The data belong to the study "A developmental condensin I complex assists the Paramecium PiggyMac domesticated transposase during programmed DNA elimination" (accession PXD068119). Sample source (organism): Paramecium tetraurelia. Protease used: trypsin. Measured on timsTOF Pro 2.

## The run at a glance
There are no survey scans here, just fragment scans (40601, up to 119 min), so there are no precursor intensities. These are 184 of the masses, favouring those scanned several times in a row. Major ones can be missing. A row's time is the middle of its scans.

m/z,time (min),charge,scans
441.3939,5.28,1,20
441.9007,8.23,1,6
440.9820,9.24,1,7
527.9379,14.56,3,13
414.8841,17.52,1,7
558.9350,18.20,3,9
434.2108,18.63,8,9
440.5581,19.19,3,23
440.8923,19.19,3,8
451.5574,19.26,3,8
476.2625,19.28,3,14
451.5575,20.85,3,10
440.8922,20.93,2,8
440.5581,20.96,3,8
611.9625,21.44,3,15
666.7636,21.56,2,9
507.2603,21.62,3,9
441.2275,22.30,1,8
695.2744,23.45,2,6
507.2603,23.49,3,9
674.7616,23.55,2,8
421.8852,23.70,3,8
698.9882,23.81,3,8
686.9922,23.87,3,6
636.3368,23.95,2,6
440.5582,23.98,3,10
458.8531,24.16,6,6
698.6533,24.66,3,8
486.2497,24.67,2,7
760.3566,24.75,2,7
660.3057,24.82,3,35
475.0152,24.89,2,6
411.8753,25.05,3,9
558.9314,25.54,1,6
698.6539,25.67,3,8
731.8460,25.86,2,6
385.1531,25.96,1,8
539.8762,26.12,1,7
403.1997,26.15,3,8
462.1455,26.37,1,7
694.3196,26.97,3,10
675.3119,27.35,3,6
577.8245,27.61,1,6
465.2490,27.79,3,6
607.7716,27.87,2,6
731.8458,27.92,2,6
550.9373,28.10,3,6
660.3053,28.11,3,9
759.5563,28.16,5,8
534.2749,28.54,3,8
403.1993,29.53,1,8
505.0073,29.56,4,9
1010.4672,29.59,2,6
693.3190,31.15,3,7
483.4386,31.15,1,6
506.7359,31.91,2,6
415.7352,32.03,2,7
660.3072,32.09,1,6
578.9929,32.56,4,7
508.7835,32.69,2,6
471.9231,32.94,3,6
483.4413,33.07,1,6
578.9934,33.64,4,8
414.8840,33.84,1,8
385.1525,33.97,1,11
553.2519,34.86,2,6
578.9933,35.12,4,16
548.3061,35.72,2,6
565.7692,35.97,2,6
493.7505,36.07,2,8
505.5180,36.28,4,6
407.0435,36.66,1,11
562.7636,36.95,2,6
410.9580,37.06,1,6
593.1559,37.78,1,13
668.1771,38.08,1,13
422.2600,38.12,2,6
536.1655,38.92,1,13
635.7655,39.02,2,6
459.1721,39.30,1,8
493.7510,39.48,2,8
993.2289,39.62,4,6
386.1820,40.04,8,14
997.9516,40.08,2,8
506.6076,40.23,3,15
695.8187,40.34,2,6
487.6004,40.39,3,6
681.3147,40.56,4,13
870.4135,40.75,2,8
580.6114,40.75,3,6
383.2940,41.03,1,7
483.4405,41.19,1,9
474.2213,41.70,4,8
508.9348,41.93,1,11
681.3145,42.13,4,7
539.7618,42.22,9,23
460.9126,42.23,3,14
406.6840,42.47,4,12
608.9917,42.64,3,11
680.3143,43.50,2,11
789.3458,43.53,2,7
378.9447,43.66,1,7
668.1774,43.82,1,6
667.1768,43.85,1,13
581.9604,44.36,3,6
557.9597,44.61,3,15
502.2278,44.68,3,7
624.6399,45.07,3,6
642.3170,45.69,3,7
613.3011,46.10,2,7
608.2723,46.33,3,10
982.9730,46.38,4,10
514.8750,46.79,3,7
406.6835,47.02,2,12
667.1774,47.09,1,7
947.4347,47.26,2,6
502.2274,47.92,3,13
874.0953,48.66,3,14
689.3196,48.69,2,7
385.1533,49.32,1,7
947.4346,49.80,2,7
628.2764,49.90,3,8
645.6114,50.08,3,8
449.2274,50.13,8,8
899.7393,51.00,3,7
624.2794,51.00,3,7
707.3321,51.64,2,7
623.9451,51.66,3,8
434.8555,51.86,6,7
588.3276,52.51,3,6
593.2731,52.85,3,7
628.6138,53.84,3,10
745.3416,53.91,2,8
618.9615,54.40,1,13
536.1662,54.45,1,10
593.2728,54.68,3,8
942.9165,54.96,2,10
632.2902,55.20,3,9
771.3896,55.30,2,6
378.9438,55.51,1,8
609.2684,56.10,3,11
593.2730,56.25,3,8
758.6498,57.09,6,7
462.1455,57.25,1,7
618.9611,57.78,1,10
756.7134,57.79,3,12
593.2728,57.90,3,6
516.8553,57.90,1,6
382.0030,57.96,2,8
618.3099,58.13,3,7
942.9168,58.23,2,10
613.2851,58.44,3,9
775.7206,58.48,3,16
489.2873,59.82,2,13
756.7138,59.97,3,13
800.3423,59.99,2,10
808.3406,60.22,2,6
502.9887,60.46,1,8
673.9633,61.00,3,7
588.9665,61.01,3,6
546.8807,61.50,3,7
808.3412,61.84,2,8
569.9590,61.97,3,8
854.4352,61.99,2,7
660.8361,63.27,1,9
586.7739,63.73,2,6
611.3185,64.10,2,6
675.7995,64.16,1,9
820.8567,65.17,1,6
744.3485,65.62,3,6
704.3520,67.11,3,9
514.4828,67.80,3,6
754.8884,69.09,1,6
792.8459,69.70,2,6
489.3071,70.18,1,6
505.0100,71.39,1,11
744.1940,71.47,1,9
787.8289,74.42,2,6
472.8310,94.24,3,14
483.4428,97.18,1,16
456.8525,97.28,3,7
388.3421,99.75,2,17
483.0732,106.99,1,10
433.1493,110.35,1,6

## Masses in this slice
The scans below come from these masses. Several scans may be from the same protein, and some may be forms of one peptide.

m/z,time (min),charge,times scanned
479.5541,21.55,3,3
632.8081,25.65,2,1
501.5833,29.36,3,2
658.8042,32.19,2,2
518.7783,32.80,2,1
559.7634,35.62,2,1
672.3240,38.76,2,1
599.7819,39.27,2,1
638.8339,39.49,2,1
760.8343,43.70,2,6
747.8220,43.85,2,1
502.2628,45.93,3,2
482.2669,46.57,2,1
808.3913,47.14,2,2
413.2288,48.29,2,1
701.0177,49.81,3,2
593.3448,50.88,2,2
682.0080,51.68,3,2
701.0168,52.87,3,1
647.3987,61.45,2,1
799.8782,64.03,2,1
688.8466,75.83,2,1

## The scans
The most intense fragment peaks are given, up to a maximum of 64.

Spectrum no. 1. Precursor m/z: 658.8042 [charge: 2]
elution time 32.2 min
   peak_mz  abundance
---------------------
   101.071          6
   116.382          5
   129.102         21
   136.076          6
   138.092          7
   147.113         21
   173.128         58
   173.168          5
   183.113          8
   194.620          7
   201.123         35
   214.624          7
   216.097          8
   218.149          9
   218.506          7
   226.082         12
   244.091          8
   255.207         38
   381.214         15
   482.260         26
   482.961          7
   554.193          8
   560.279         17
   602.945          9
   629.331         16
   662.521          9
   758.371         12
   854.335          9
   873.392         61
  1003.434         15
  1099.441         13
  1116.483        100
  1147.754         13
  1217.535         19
Ion assignments: y1-H2O 129.102; imm Y 136.076; y1 147.113; a2 173.128; b2-H2O 183.113; b2 201.123; int(TN) 216.097; y2 218.149; int(NE-H2O) 226.082; int(NE) 244.091; y3 381.214; y4 482.260; y5 629.331; y6 758.371; y7 873.392; y9 1116.483; y10 1217.535
Putative peptide: VTNEDEFTYAK
Est. probability: 99%
From: Deacetylase sirtuin-type domain-containing protein (GSPATT00035536001, A0C6J0)

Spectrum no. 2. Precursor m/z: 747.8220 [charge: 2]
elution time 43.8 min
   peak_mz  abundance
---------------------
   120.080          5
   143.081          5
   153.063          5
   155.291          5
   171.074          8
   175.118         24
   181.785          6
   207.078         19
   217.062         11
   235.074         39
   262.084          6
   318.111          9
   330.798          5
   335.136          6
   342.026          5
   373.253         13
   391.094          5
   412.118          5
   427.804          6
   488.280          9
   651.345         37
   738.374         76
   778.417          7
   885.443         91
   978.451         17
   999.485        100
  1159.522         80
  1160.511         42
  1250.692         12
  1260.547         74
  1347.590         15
Ion assignments: imm F 120.080; b2-CH4SO 171.074; y1 175.118; a2 207.078; b2-H2O 217.062; b2 235.074; int(TC[+57.0215]) 262.084; b3-H2O 318.111; y3 373.253; y4 488.280; y5 651.345; y6 738.374; y7 885.443; y8 999.485; y9 1159.522; y10 1260.547; y11 1347.590
Putative peptide: M[+15.9949]STC[+57.0215]NFSYDVVR
Est. probability: 99%
From: RNA helicase (GSPATT00013345001, A0D4B2)

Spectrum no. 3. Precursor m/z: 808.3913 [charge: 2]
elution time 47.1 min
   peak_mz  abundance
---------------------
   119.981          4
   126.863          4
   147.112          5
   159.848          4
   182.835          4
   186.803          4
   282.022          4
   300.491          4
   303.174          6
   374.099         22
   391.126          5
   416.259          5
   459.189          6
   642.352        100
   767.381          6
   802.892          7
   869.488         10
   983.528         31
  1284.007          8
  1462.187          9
Ion assignments: y2 303.174; b3-NH3 374.099; b3 391.126; y3 416.259; y5 642.352; y7 869.488; y8 983.528
Putative peptide: QDM[+15.9949]LENNIPEIQR
Est. probability: 99%
From: RNA helicase (GSPATT00013345001, A0D4B2)

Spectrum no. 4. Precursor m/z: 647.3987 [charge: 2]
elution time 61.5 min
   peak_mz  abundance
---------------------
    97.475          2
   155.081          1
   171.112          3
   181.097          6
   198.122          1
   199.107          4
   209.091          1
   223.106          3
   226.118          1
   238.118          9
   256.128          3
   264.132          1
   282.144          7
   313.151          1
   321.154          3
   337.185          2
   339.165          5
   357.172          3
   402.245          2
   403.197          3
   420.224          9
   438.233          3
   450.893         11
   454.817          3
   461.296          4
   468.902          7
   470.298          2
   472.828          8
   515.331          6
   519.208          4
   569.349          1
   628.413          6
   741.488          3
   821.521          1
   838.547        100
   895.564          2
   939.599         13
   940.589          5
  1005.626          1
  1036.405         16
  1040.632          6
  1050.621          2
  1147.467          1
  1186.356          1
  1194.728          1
Ion assignments: int(GP) 155.081; int(PT-CO) 171.112; int(PT-H2O) 181.097; int(PT) 199.107; int(GPT-H2O) 238.118; int(GPT) 256.128; b4-H2O 337.185; y3 402.245; b5-H2O 438.233; y8-H2O++ 461.296; y8++ 470.298; y4 515.331; y10++ 569.349; y5 628.413; y6 741.488; y7-NH3 821.521; y7 838.547; y8 939.599; b10 1005.626; y9 1040.632; y11 1194.728
Putative peptide: VGPTTPIILINR
Est. probability: 99%
From: Deacetylase sirtuin-type domain-containing protein (GSPATT00035536001, A0C6J0)

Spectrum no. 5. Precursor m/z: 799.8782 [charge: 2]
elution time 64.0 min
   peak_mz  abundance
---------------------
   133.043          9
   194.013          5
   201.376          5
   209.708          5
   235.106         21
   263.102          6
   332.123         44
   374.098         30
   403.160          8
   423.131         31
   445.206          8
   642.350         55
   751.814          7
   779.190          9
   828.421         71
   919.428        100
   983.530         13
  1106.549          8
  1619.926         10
Relative to scan 3, the neutral mass is about 17.03 Da lighter. Recurring here: that scan's y5 and y8. Moved by the same mass: that scan's b3 to 374.098.
Ion assignments: b3 374.098; y5 642.350; y8 983.530
Putative peptide: [-17.0265]-QDM[+15.9949]LENNIPEIQR
Est. probability: 90%
From: RNA helicase (GSPATT00013345001, A0D4B2)

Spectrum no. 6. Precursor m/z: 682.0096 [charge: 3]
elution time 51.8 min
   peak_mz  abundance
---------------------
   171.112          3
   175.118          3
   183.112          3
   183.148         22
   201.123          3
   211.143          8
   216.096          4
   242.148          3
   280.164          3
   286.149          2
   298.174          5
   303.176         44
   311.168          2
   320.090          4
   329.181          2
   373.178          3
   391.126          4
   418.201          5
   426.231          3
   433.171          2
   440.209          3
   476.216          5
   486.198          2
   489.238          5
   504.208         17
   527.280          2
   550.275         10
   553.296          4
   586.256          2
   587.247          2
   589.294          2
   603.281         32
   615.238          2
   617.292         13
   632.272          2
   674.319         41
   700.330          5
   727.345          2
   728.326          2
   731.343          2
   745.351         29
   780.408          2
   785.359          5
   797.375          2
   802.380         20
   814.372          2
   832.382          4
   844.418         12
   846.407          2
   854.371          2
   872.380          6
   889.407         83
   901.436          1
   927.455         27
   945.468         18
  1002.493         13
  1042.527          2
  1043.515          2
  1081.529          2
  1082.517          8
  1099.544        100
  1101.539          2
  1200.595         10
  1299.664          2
Ion assignments: b2 171.112; y1 175.118; int(VT-H2O) 183.112; int(PI-CO) 183.148; int(VT) 201.123; int(PI) 211.143; int(SQ) 216.096; int(LQ) 242.148; int(VTP-H2O) 280.164; y2-NH3 286.149; int(VTP) 298.174; y2 303.176; int(QVT-H2O) 311.168; int(GM[+15.9949]D) 320.090; int(QVT) 329.181; int(GM[+15.9949]DA) 391.126; y3 418.201; int(QVTP) 426.231; b4 433.171; b5-CH4SO 440.209; a5 476.216; b5-H2O 486.198; y4 489.238; b5 504.208; y10++ 550.275; b6-CH4SO 553.296; y5-NH3 586.256; a6 589.294; y5 603.281; b6 617.292; y6 674.319; b7-H2O 727.345; b7-NH3 728.326; b7 745.351; y7 802.380; b8 844.418; y8-NH3 872.380; y8 889.407; b9-H2O 927.455; b9 945.468; y9 1002.493; b10 1042.527; y10-H2O 1081.529; y10-NH3 1082.517; y10 1099.544; y11 1200.595; y12 1299.664
Putative peptide: IGM[+15.9949]DALQVTPISQANADQR
Est. probability: 99%
From: RNA helicase (GSPATT00013345001, A0D4B2)

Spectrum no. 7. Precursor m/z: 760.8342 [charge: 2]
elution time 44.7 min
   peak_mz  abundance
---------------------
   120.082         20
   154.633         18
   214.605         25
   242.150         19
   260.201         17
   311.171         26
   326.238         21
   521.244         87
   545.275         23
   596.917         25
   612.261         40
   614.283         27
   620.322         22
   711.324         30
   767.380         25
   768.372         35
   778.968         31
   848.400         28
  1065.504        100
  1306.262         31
Ion assignments: no assignments
Putative peptide: no peptide assigned

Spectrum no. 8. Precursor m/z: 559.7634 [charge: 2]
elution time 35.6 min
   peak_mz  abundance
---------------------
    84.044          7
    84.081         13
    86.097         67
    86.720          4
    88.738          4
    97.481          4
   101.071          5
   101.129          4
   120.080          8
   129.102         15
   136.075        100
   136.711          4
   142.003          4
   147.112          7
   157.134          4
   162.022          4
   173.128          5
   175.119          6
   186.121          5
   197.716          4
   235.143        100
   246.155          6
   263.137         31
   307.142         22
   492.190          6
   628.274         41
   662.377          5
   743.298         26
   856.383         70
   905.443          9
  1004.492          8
Ion assignments: imm K-NH3 84.081; imm L/I 86.097; y1-H2O 129.102; imm Y 136.075; y1 147.112; a2 235.143; b2 263.137; y2 307.142; y5 628.274; y6 743.298; y7 856.383
Putative peptide: YVIDTGYC[+57.0215]K
Est. probability: 99%
From: RNA helicase (GSPATT00013345001, A0D4B2)

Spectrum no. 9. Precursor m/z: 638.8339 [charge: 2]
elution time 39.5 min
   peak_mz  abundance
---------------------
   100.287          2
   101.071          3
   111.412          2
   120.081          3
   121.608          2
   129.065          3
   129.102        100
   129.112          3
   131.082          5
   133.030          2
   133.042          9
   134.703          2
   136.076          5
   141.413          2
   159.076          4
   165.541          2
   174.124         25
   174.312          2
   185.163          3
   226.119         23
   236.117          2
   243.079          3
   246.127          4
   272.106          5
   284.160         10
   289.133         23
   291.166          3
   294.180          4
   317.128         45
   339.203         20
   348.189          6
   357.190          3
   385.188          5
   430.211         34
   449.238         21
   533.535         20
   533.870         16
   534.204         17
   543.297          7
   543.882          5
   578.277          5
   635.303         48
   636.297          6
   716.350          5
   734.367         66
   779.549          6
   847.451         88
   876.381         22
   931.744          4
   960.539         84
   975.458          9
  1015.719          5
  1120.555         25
Ion assignments: a1 129.102; int(TG-CO) 131.082; imm C(cam) 133.042; int(TG) 159.076; a2 289.133; y3 291.166; b2 317.128; y4 348.189; b3 430.211; y5 449.238; b4 543.297; y6 578.277; y7 635.303; y8-H2O 716.350; y8 734.367; y9 847.451; y10 960.539; y11 1120.555
Putative peptide: [+57.0215]-VC[+57.0215]IIVGETGSGK
Est. probability: 85%
From: RNA helicase (GSPATT00013345001, A0D4B2)

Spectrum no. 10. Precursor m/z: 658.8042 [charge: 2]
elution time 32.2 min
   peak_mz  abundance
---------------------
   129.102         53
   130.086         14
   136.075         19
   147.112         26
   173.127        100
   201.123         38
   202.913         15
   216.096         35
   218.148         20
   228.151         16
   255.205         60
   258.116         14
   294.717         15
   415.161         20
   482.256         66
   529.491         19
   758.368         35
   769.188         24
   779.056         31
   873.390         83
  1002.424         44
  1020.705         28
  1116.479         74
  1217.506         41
The same precursor as scan 1 and at about the same time. Recurring here: that scan's b2, y1, y2, y4, y6, y7 and y9.
Ion assignments: y1-H2O 129.102; y1-NH3 130.086; imm Y 136.075; y1 147.112; a2 173.127; b2 201.123; int(TN) 216.096; y2 218.148; y4 482.256; y6 758.368; y7 873.390; y8 1002.424; y9 1116.479; y10 1217.506
Putative peptide: VTNEDEFTYAK
Est. probability: 99%
From: Deacetylase sirtuin-type domain-containing protein (GSPATT00035536001, A0C6J0)

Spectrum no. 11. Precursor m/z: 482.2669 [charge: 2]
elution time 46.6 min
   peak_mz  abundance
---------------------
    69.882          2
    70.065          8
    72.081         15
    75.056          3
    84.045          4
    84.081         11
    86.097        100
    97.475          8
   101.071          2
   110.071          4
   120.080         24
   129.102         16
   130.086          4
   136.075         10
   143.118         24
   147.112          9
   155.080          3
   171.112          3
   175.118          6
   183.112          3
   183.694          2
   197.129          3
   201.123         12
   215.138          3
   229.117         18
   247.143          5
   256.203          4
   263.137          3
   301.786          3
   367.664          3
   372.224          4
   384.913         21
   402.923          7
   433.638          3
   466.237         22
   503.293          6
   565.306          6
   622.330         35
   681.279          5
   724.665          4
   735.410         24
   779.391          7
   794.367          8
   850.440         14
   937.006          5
Ion assignments: imm V 72.081; imm L/I 86.097; imm Y 136.075; int(LG-CO) 143.118; int(LG) 171.112; y1 175.118; a2 201.123; b2 229.117; y4 466.237; y5 565.306; y6 622.330; y7 735.410; y8 850.440
Putative peptide: IDLGVGAYR
Est. probability: 99%
From: Aspartate aminotransferase (GSPATT00023219001, A0E429)

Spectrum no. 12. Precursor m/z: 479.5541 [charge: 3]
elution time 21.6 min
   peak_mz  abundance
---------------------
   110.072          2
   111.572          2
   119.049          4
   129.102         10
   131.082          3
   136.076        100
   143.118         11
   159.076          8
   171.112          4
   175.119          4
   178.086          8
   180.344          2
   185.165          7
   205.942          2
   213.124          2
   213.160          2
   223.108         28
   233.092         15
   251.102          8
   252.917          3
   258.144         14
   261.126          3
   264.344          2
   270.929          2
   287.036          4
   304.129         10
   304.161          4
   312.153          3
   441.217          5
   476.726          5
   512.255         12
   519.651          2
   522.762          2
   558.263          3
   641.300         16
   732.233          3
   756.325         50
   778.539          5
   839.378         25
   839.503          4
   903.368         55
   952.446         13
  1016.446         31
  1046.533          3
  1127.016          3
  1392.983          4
Ion assignments: imm H 110.072; int(SA-CO) 131.082; imm Y 136.076; int(AV-CO) 143.118; int(SA) 159.076; int(AV) 171.112; y1 175.119; int(VI-CO) 185.165; int(VI) 213.160; a2 223.108; b2-H2O 233.092; b2 251.102; int(SAV) 258.144; int(IM[+15.9949]) 261.126; b3-H2O 304.129; y2 304.161; y3 441.217; y4 512.255; y9++ 558.263; y5 641.300; y6 756.325; y7 903.368; y8-CH4SO 952.446; y8 1016.446
Putative peptide: YSAVIM[+15.9949]DEAHER
Est. probability: 99%
From: RNA helicase (GSPATT00013345001, A0D4B2)

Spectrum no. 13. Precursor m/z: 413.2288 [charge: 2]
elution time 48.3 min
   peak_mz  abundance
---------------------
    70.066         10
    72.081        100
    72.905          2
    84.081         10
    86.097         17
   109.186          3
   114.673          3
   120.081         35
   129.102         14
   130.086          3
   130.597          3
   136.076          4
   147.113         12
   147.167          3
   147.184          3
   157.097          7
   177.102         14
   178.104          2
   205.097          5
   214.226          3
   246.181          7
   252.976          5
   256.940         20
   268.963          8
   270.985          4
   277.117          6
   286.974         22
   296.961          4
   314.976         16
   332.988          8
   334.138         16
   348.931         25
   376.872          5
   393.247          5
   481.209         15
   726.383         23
Ion assignments: imm V 72.081; imm K-NH3 84.081; imm F 120.081; a2 129.102; y1-NH3 130.086; y1 147.113; b2 157.097; int(GF-CO) 177.102; int(GF-CO) isotope 178.104; int(GF) 205.097; y2 246.181; int(FE) 277.117; int(GFE) 334.138; y3 393.247; int(GFEF) 481.209; y6 726.383
Putative peptide: VGFEFVK
Est. probability: 80%
From: Aspartate aminotransferase (GSPATT00023219001, A0E429), if the peptide is right

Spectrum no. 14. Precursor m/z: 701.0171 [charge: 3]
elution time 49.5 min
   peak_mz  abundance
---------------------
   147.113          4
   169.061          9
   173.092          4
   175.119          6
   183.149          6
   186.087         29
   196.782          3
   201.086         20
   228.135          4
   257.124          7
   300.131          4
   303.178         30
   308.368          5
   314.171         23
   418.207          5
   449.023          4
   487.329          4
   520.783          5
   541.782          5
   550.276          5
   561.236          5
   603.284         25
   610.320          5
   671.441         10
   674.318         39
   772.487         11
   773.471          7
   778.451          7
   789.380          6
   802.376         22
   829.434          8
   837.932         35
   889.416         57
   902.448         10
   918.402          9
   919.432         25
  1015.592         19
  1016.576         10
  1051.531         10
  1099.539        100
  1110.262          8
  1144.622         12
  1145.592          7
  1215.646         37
Ion assignments: y1 175.119; int(AN) 186.087; b2 228.135; int(ANA) 257.124; y2 303.178; y3 418.207; y10++ 550.276; b5 561.236; y5 603.284; b6-CH4SO 610.320; b6 674.318; b7 802.376; y8 889.416; b10 1099.539
Putative peptide: [+57.0215]-IGM[+15.9949]DALQVTPISQANADQR
Est. probability: 35%
Lower-ranked matches: IGM[+15.9949]D[+57.0215]ALQVTPISQANADQR [35%]
The peaks do not settle the modification site.
From: RNA helicase (GSPATT00013345001, A0D4B2), if the peptide is right

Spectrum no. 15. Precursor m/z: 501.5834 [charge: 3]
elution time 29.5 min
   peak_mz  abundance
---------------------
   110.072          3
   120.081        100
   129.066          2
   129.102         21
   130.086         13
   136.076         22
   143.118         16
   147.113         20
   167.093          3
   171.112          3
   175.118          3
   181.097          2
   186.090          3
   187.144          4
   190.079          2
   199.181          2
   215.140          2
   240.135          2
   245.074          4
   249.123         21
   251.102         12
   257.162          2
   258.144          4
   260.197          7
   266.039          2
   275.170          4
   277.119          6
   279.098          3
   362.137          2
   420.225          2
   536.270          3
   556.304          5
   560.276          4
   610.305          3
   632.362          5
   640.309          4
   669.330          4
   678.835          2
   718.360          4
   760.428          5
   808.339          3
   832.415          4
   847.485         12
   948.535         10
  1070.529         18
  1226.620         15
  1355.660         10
Ion assignments: imm F 120.081; y1-H2O 129.102; y1-NH3 130.086; imm Y 136.076; y1 147.113; a2 249.123; int(DY-CO) 251.102; y2 260.197; b2 277.119; int(DY) 279.098; y9++ 556.304; y5 632.362; y11-H2O++ 669.330; y7 847.485; y8 948.535; y10 1226.620; y11 1355.660
Putative peptide: FEDYTSKD[+57.0215]TVIK
Est. probability: 70%
From: RNA helicase (GSPATT00013345001, A0D4B2), if the peptide is right

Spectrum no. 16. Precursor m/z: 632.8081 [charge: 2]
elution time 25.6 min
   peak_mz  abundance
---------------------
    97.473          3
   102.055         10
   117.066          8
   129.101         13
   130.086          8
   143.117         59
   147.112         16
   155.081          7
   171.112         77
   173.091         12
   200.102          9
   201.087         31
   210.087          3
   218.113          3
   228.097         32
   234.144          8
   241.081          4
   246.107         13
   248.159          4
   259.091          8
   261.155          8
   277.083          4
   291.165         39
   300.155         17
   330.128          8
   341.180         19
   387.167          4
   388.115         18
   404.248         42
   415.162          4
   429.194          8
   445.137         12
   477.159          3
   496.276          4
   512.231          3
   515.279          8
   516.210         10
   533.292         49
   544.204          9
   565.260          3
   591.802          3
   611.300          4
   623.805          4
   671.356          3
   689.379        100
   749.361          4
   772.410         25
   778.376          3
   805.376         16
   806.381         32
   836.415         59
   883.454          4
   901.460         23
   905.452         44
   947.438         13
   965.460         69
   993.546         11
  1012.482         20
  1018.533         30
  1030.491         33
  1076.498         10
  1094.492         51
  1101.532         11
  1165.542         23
Ion assignments: imm E 102.055; y1-H2O 129.101; y1-NH3 130.086; a2 143.117; y1 147.112; b2 171.112; int(AE-CO) 173.091; int(AE) 201.087; y2 234.144; int(EE-H2O) 241.081; int(EE) 259.091; int(EM[+15.9949]) 277.083; y3 291.165; b3 300.155; int(AEE) 330.128; y4 404.248; b4 429.194; int(AEEM[+15.9949]) 477.159; b5-CH4SO 512.231; y5-H2O 515.279; y5 533.292; precursor-H2O++ 623.805; y7 689.379; y8 836.415; y9-CH4SO 901.460; y9-H2O 947.438; y9 965.460; y10-H2O 1076.498; y10 1094.492; y11-CH4SO 1101.532; y11 1165.542
Putative peptide: VAEEM[+15.9949]GVELGSK
Est. probability: 99%
From: RNA helicase (GSPATT00013345001, A0D4B2)

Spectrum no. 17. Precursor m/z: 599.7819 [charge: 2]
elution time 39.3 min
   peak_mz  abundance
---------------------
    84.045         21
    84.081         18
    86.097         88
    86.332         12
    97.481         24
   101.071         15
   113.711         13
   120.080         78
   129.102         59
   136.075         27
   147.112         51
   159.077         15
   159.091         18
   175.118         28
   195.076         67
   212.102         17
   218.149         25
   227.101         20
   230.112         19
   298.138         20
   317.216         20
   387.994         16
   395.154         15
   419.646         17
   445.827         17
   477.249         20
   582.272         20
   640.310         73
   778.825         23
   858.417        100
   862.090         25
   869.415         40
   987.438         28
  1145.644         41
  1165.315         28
Ion assignments: imm E-H2O 84.045; imm K-NH3 84.081; imm F 120.080; y1-H2O 129.102; imm Y 136.075; y1 147.112; b2-NH3 195.076; b2 212.102; y2 218.149; int(PE) 227.101; int(PEA) 298.138; y3 317.216; b4-NH3 395.154; y4 477.249; y5 640.310; y7 858.417
Putative peptide: NPEAFYC[+57.0215]VAK
Est. probability: 99%
From: Deacetylase sirtuin-type domain-containing protein (GSPATT00035536001, A0C6J0)

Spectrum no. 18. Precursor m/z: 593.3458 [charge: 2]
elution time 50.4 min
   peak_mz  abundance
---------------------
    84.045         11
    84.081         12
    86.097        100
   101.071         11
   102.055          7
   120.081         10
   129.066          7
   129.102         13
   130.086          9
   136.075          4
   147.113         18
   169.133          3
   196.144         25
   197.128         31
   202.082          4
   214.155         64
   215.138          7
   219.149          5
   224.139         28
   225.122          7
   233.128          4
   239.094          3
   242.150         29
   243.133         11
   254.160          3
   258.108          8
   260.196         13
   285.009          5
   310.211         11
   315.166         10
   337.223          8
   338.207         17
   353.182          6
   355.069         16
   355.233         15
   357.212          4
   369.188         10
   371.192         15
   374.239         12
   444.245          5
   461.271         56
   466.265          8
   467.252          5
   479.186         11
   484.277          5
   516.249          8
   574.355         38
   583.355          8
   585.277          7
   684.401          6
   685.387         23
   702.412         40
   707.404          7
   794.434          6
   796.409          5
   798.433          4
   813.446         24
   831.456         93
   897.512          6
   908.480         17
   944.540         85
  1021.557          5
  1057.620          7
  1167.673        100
Ion assignments: imm E-H2O 84.045; imm K-NH3 84.081; imm L/I 86.097; a1 101.071; imm E 102.055; y1-H2O 129.102; y1-NH3 130.086; y1 147.113; int(SN) 202.082; a2 214.155; int(IE-CO) 215.138; b2-H2O 224.139; b2-NH3 225.122; b2 242.150; int(IE) 243.133; int(EQ) 258.108; y2 260.196; int(ISN) 315.166; b3-H2O 337.223; b3-NH3 338.207; int(IEQ-H2O) 353.182; b3 355.233; y3-NH3 357.212; int(IEQ) 371.192; y3 374.239; y4-NH3 444.245; y4 461.271; b4-H2O 466.265; b4-NH3 467.252; b4 484.277; y5 574.355; y6-H2O 684.401; y6-NH3 685.387; y6 702.412; b6-H2O 707.404; b7-H2O 794.434; y7-H2O 813.446; y7 831.456; b8-H2O 908.480; y8 944.540; b9-H2O 1021.557; y9 1057.620
Putative peptide: QLIEQISNLK
Est. probability: 99%
From: Deacetylase sirtuin-type domain-containing protein (GSPATT00035536001, A0C6J0)

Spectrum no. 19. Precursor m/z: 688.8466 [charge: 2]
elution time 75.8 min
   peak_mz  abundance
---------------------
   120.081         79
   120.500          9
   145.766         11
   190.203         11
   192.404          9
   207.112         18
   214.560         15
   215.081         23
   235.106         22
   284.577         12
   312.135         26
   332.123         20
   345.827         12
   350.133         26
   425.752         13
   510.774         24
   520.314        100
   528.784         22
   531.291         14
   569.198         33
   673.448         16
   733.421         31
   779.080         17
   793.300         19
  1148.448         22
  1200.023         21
Ion assignments: imm F 120.081; a2 207.112; b2 235.106; b3-H2O 332.123; b3 350.133; y4 520.314; y7 733.421
Putative peptide: FSDFFGGVPIYK
Est. probability: 90%
From: RNA helicase (GSPATT00013345001, A0D4B2)

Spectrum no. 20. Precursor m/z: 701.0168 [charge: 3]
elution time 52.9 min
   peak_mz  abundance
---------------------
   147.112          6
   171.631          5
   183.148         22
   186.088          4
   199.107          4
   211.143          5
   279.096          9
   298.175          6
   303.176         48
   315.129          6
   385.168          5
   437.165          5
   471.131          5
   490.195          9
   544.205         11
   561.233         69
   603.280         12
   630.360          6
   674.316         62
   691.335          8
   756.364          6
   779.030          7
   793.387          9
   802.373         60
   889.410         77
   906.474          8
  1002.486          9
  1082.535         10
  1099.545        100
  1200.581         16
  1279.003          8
Ion assignments: int(PI-CO) 183.148; int(AN) 186.088; int(TP) 199.107; int(PI) 211.143; int(VTP) 298.175; y2 303.176; int(ADQ) 315.129; b4 490.195; b5 561.233; y5 603.280; b6 674.316; b7 802.373; y8 889.410; b9 1002.486; b10 1099.545; y11 1200.581
Putative peptide: [+57.0215]-IGM[+15.9949]DALQVTPISQANADQR
Est. probability: 35%
Lower-ranked matches: IGM[+15.9949]D[+57.0215]ALQVTPISQANADQR [35%]
The peaks do not settle the modification site.
From: RNA helicase (GSPATT00013345001, A0D4B2), if the peptide is right

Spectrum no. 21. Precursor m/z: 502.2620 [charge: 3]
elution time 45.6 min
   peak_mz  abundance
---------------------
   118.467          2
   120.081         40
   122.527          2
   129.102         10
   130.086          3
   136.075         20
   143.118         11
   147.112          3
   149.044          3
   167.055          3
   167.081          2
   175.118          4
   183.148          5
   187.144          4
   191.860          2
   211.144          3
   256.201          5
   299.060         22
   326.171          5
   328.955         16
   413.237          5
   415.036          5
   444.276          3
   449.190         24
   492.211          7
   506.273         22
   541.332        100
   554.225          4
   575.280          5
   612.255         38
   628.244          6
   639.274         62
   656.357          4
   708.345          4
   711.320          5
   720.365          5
Ion assignments: imm F 120.081; y1-H2O 129.102; y1-NH3 130.086; y1 147.112; int(PL-CO) 183.148; int(PL) 211.144; int(PLD) 326.171; y4 444.276; b4 492.211; y5 541.332; b5-CH4SO 575.280; b5 639.274; y6 656.357
Putative peptide: KM[+15.9949]SEFPLDPPLSK
Est. probability: 99%
From: RNA helicase (GSPATT00013345001, A0D4B2)

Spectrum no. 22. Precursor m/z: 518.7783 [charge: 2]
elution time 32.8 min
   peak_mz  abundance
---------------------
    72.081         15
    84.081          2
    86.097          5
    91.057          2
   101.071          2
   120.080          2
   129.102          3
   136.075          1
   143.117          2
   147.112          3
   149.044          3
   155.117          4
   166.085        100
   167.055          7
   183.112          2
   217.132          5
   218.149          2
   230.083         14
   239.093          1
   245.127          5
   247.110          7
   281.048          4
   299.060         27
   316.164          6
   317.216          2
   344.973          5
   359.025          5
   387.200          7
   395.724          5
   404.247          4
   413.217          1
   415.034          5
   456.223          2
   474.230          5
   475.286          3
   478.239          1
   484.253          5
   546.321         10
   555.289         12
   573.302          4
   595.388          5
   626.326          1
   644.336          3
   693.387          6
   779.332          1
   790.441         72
Ion assignments: imm V 72.081; imm K-NH3 84.081; imm F 120.080; y1-H2O 129.102; y1 147.112; b2-CH4SO 183.112; y2 218.149; b2 247.110; a3 316.164; y3 317.216; int(PFAA) 387.200; y8++ 395.724; y4 404.247; int(PFAAS) 474.230; y5 475.286; y6 546.321; int(PFAASV) 573.302; y7 693.387; y8 790.441
Putative peptide: VM[+15.9949]PFAASVAK
Est. probability: 99%
From: Deacetylase sirtuin-type domain-containing protein (GSPATT00035536001, A0C6J0)

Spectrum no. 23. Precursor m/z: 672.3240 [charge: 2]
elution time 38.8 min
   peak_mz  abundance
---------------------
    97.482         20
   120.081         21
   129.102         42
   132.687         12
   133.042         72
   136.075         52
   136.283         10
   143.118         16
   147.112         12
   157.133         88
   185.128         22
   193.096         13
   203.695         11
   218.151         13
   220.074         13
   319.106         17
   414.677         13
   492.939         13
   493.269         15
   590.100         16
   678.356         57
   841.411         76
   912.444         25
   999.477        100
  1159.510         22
Ion assignments: imm F 120.081; y1-H2O 129.102; imm C(cam) 133.042; imm Y 136.075; y1 147.112; a2 157.133; b2 185.128; y2 218.151; int(C[+57.0215]SA) 319.106; y6 678.356; y7 841.411; y8 912.444; y9 999.477; y10 1159.510
Putative peptide: AIC[+57.0215]SAYFQNAAK
Est. probability: 99%
From: RNA helicase (GSPATT00013345001, A0D4B2)

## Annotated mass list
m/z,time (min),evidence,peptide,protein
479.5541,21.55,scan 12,YSAVIM[+15.9949]DEAHER,RNA helicase (A0D4B2)
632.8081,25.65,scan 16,VAEEM[+15.9949]GVELGSK,RNA helicase (A0D4B2)
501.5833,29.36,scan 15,FEDYTSKD[+57.0215]TVIK (uncertain),"RNA helicase (A0D4B2), if the peptide is right"
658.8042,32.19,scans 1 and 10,VTNEDEFTYAK,Deacetylase sirtuin-type domain-containing protein (A0C6J0)
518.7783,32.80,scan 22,VM[+15.9949]PFAASVAK,Deacetylase sirtuin-type domain-containing protein (A0C6J0)
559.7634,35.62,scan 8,YVIDTGYC[+57.0215]K,RNA helicase (A0D4B2)
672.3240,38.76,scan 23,AIC[+57.0215]SAYFQNAAK,RNA helicase (A0D4B2)
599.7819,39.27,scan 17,NPEAFYC[+57.0215]VAK,Deacetylase sirtuin-type domain-containing protein (A0C6J0)
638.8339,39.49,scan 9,[+57.0215]-VC[+57.0215]IIVGETGSGK,RNA helicase (A0D4B2)
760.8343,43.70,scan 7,unassigned,-
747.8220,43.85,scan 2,M[+15.9949]STC[+57.0215]NFSYDVVR,RNA helicase (A0D4B2)
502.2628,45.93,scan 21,KM[+15.9949]SEFPLDPPLSK,RNA helicase (A0D4B2)
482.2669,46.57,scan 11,IDLGVGAYR,Aspartate aminotransferase (A0E429)
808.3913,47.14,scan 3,QDM[+15.9949]LENNIPEIQR,RNA helicase (A0D4B2)
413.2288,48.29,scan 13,VGFEFVK (uncertain),"Aspartate aminotransferase (A0E429), if the peptide is right"
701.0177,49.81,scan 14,[+57.0215]-IGM[+15.9949]DALQVTPISQANADQR (only a guess),"RNA helicase (A0D4B2), if the peptide is right"
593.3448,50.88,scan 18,QLIEQISNLK,Deacetylase sirtuin-type domain-containing protein (A0C6J0)
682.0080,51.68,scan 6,IGM[+15.9949]DALQVTPISQANADQR,RNA helicase (A0D4B2)
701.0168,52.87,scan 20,[+57.0215]-IGM[+15.9949]DALQVTPISQANADQR (only a guess),"RNA helicase (A0D4B2), if the peptide is right"
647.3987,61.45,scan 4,VGPTTPIILINR,Deacetylase sirtuin-type domain-containing protein (A0C6J0)
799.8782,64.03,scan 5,[-17.0265]-QDM[+15.9949]LENNIPEIQR,RNA helicase (A0D4B2)
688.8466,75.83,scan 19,FSDFFGGVPIYK,RNA helicase (A0D4B2)

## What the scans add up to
- Scans 1, 4, 10, 17, 18 and 22: 5 peptides of Deacetylase sirtuin-type domain-containing protein (GSPATT00035536001, A0C6J0). These scans cover residues 179-199, 260-269 and 399-420 of its 449 residues.
- Scans 2, 3, 5, 6, 8, 9, 12, 16, 19, 21 and 23: 10 peptides of RNA helicase (GSPATT00013345001, A0D4B2). These scans cover residues 335-346, 382-393, 431-442, 477-488, 603-611, 619-637, 660-672, 729-741, 843-854 and 856-867 of its 1059 residues. Scans 14, 15 and 20 may belong here too.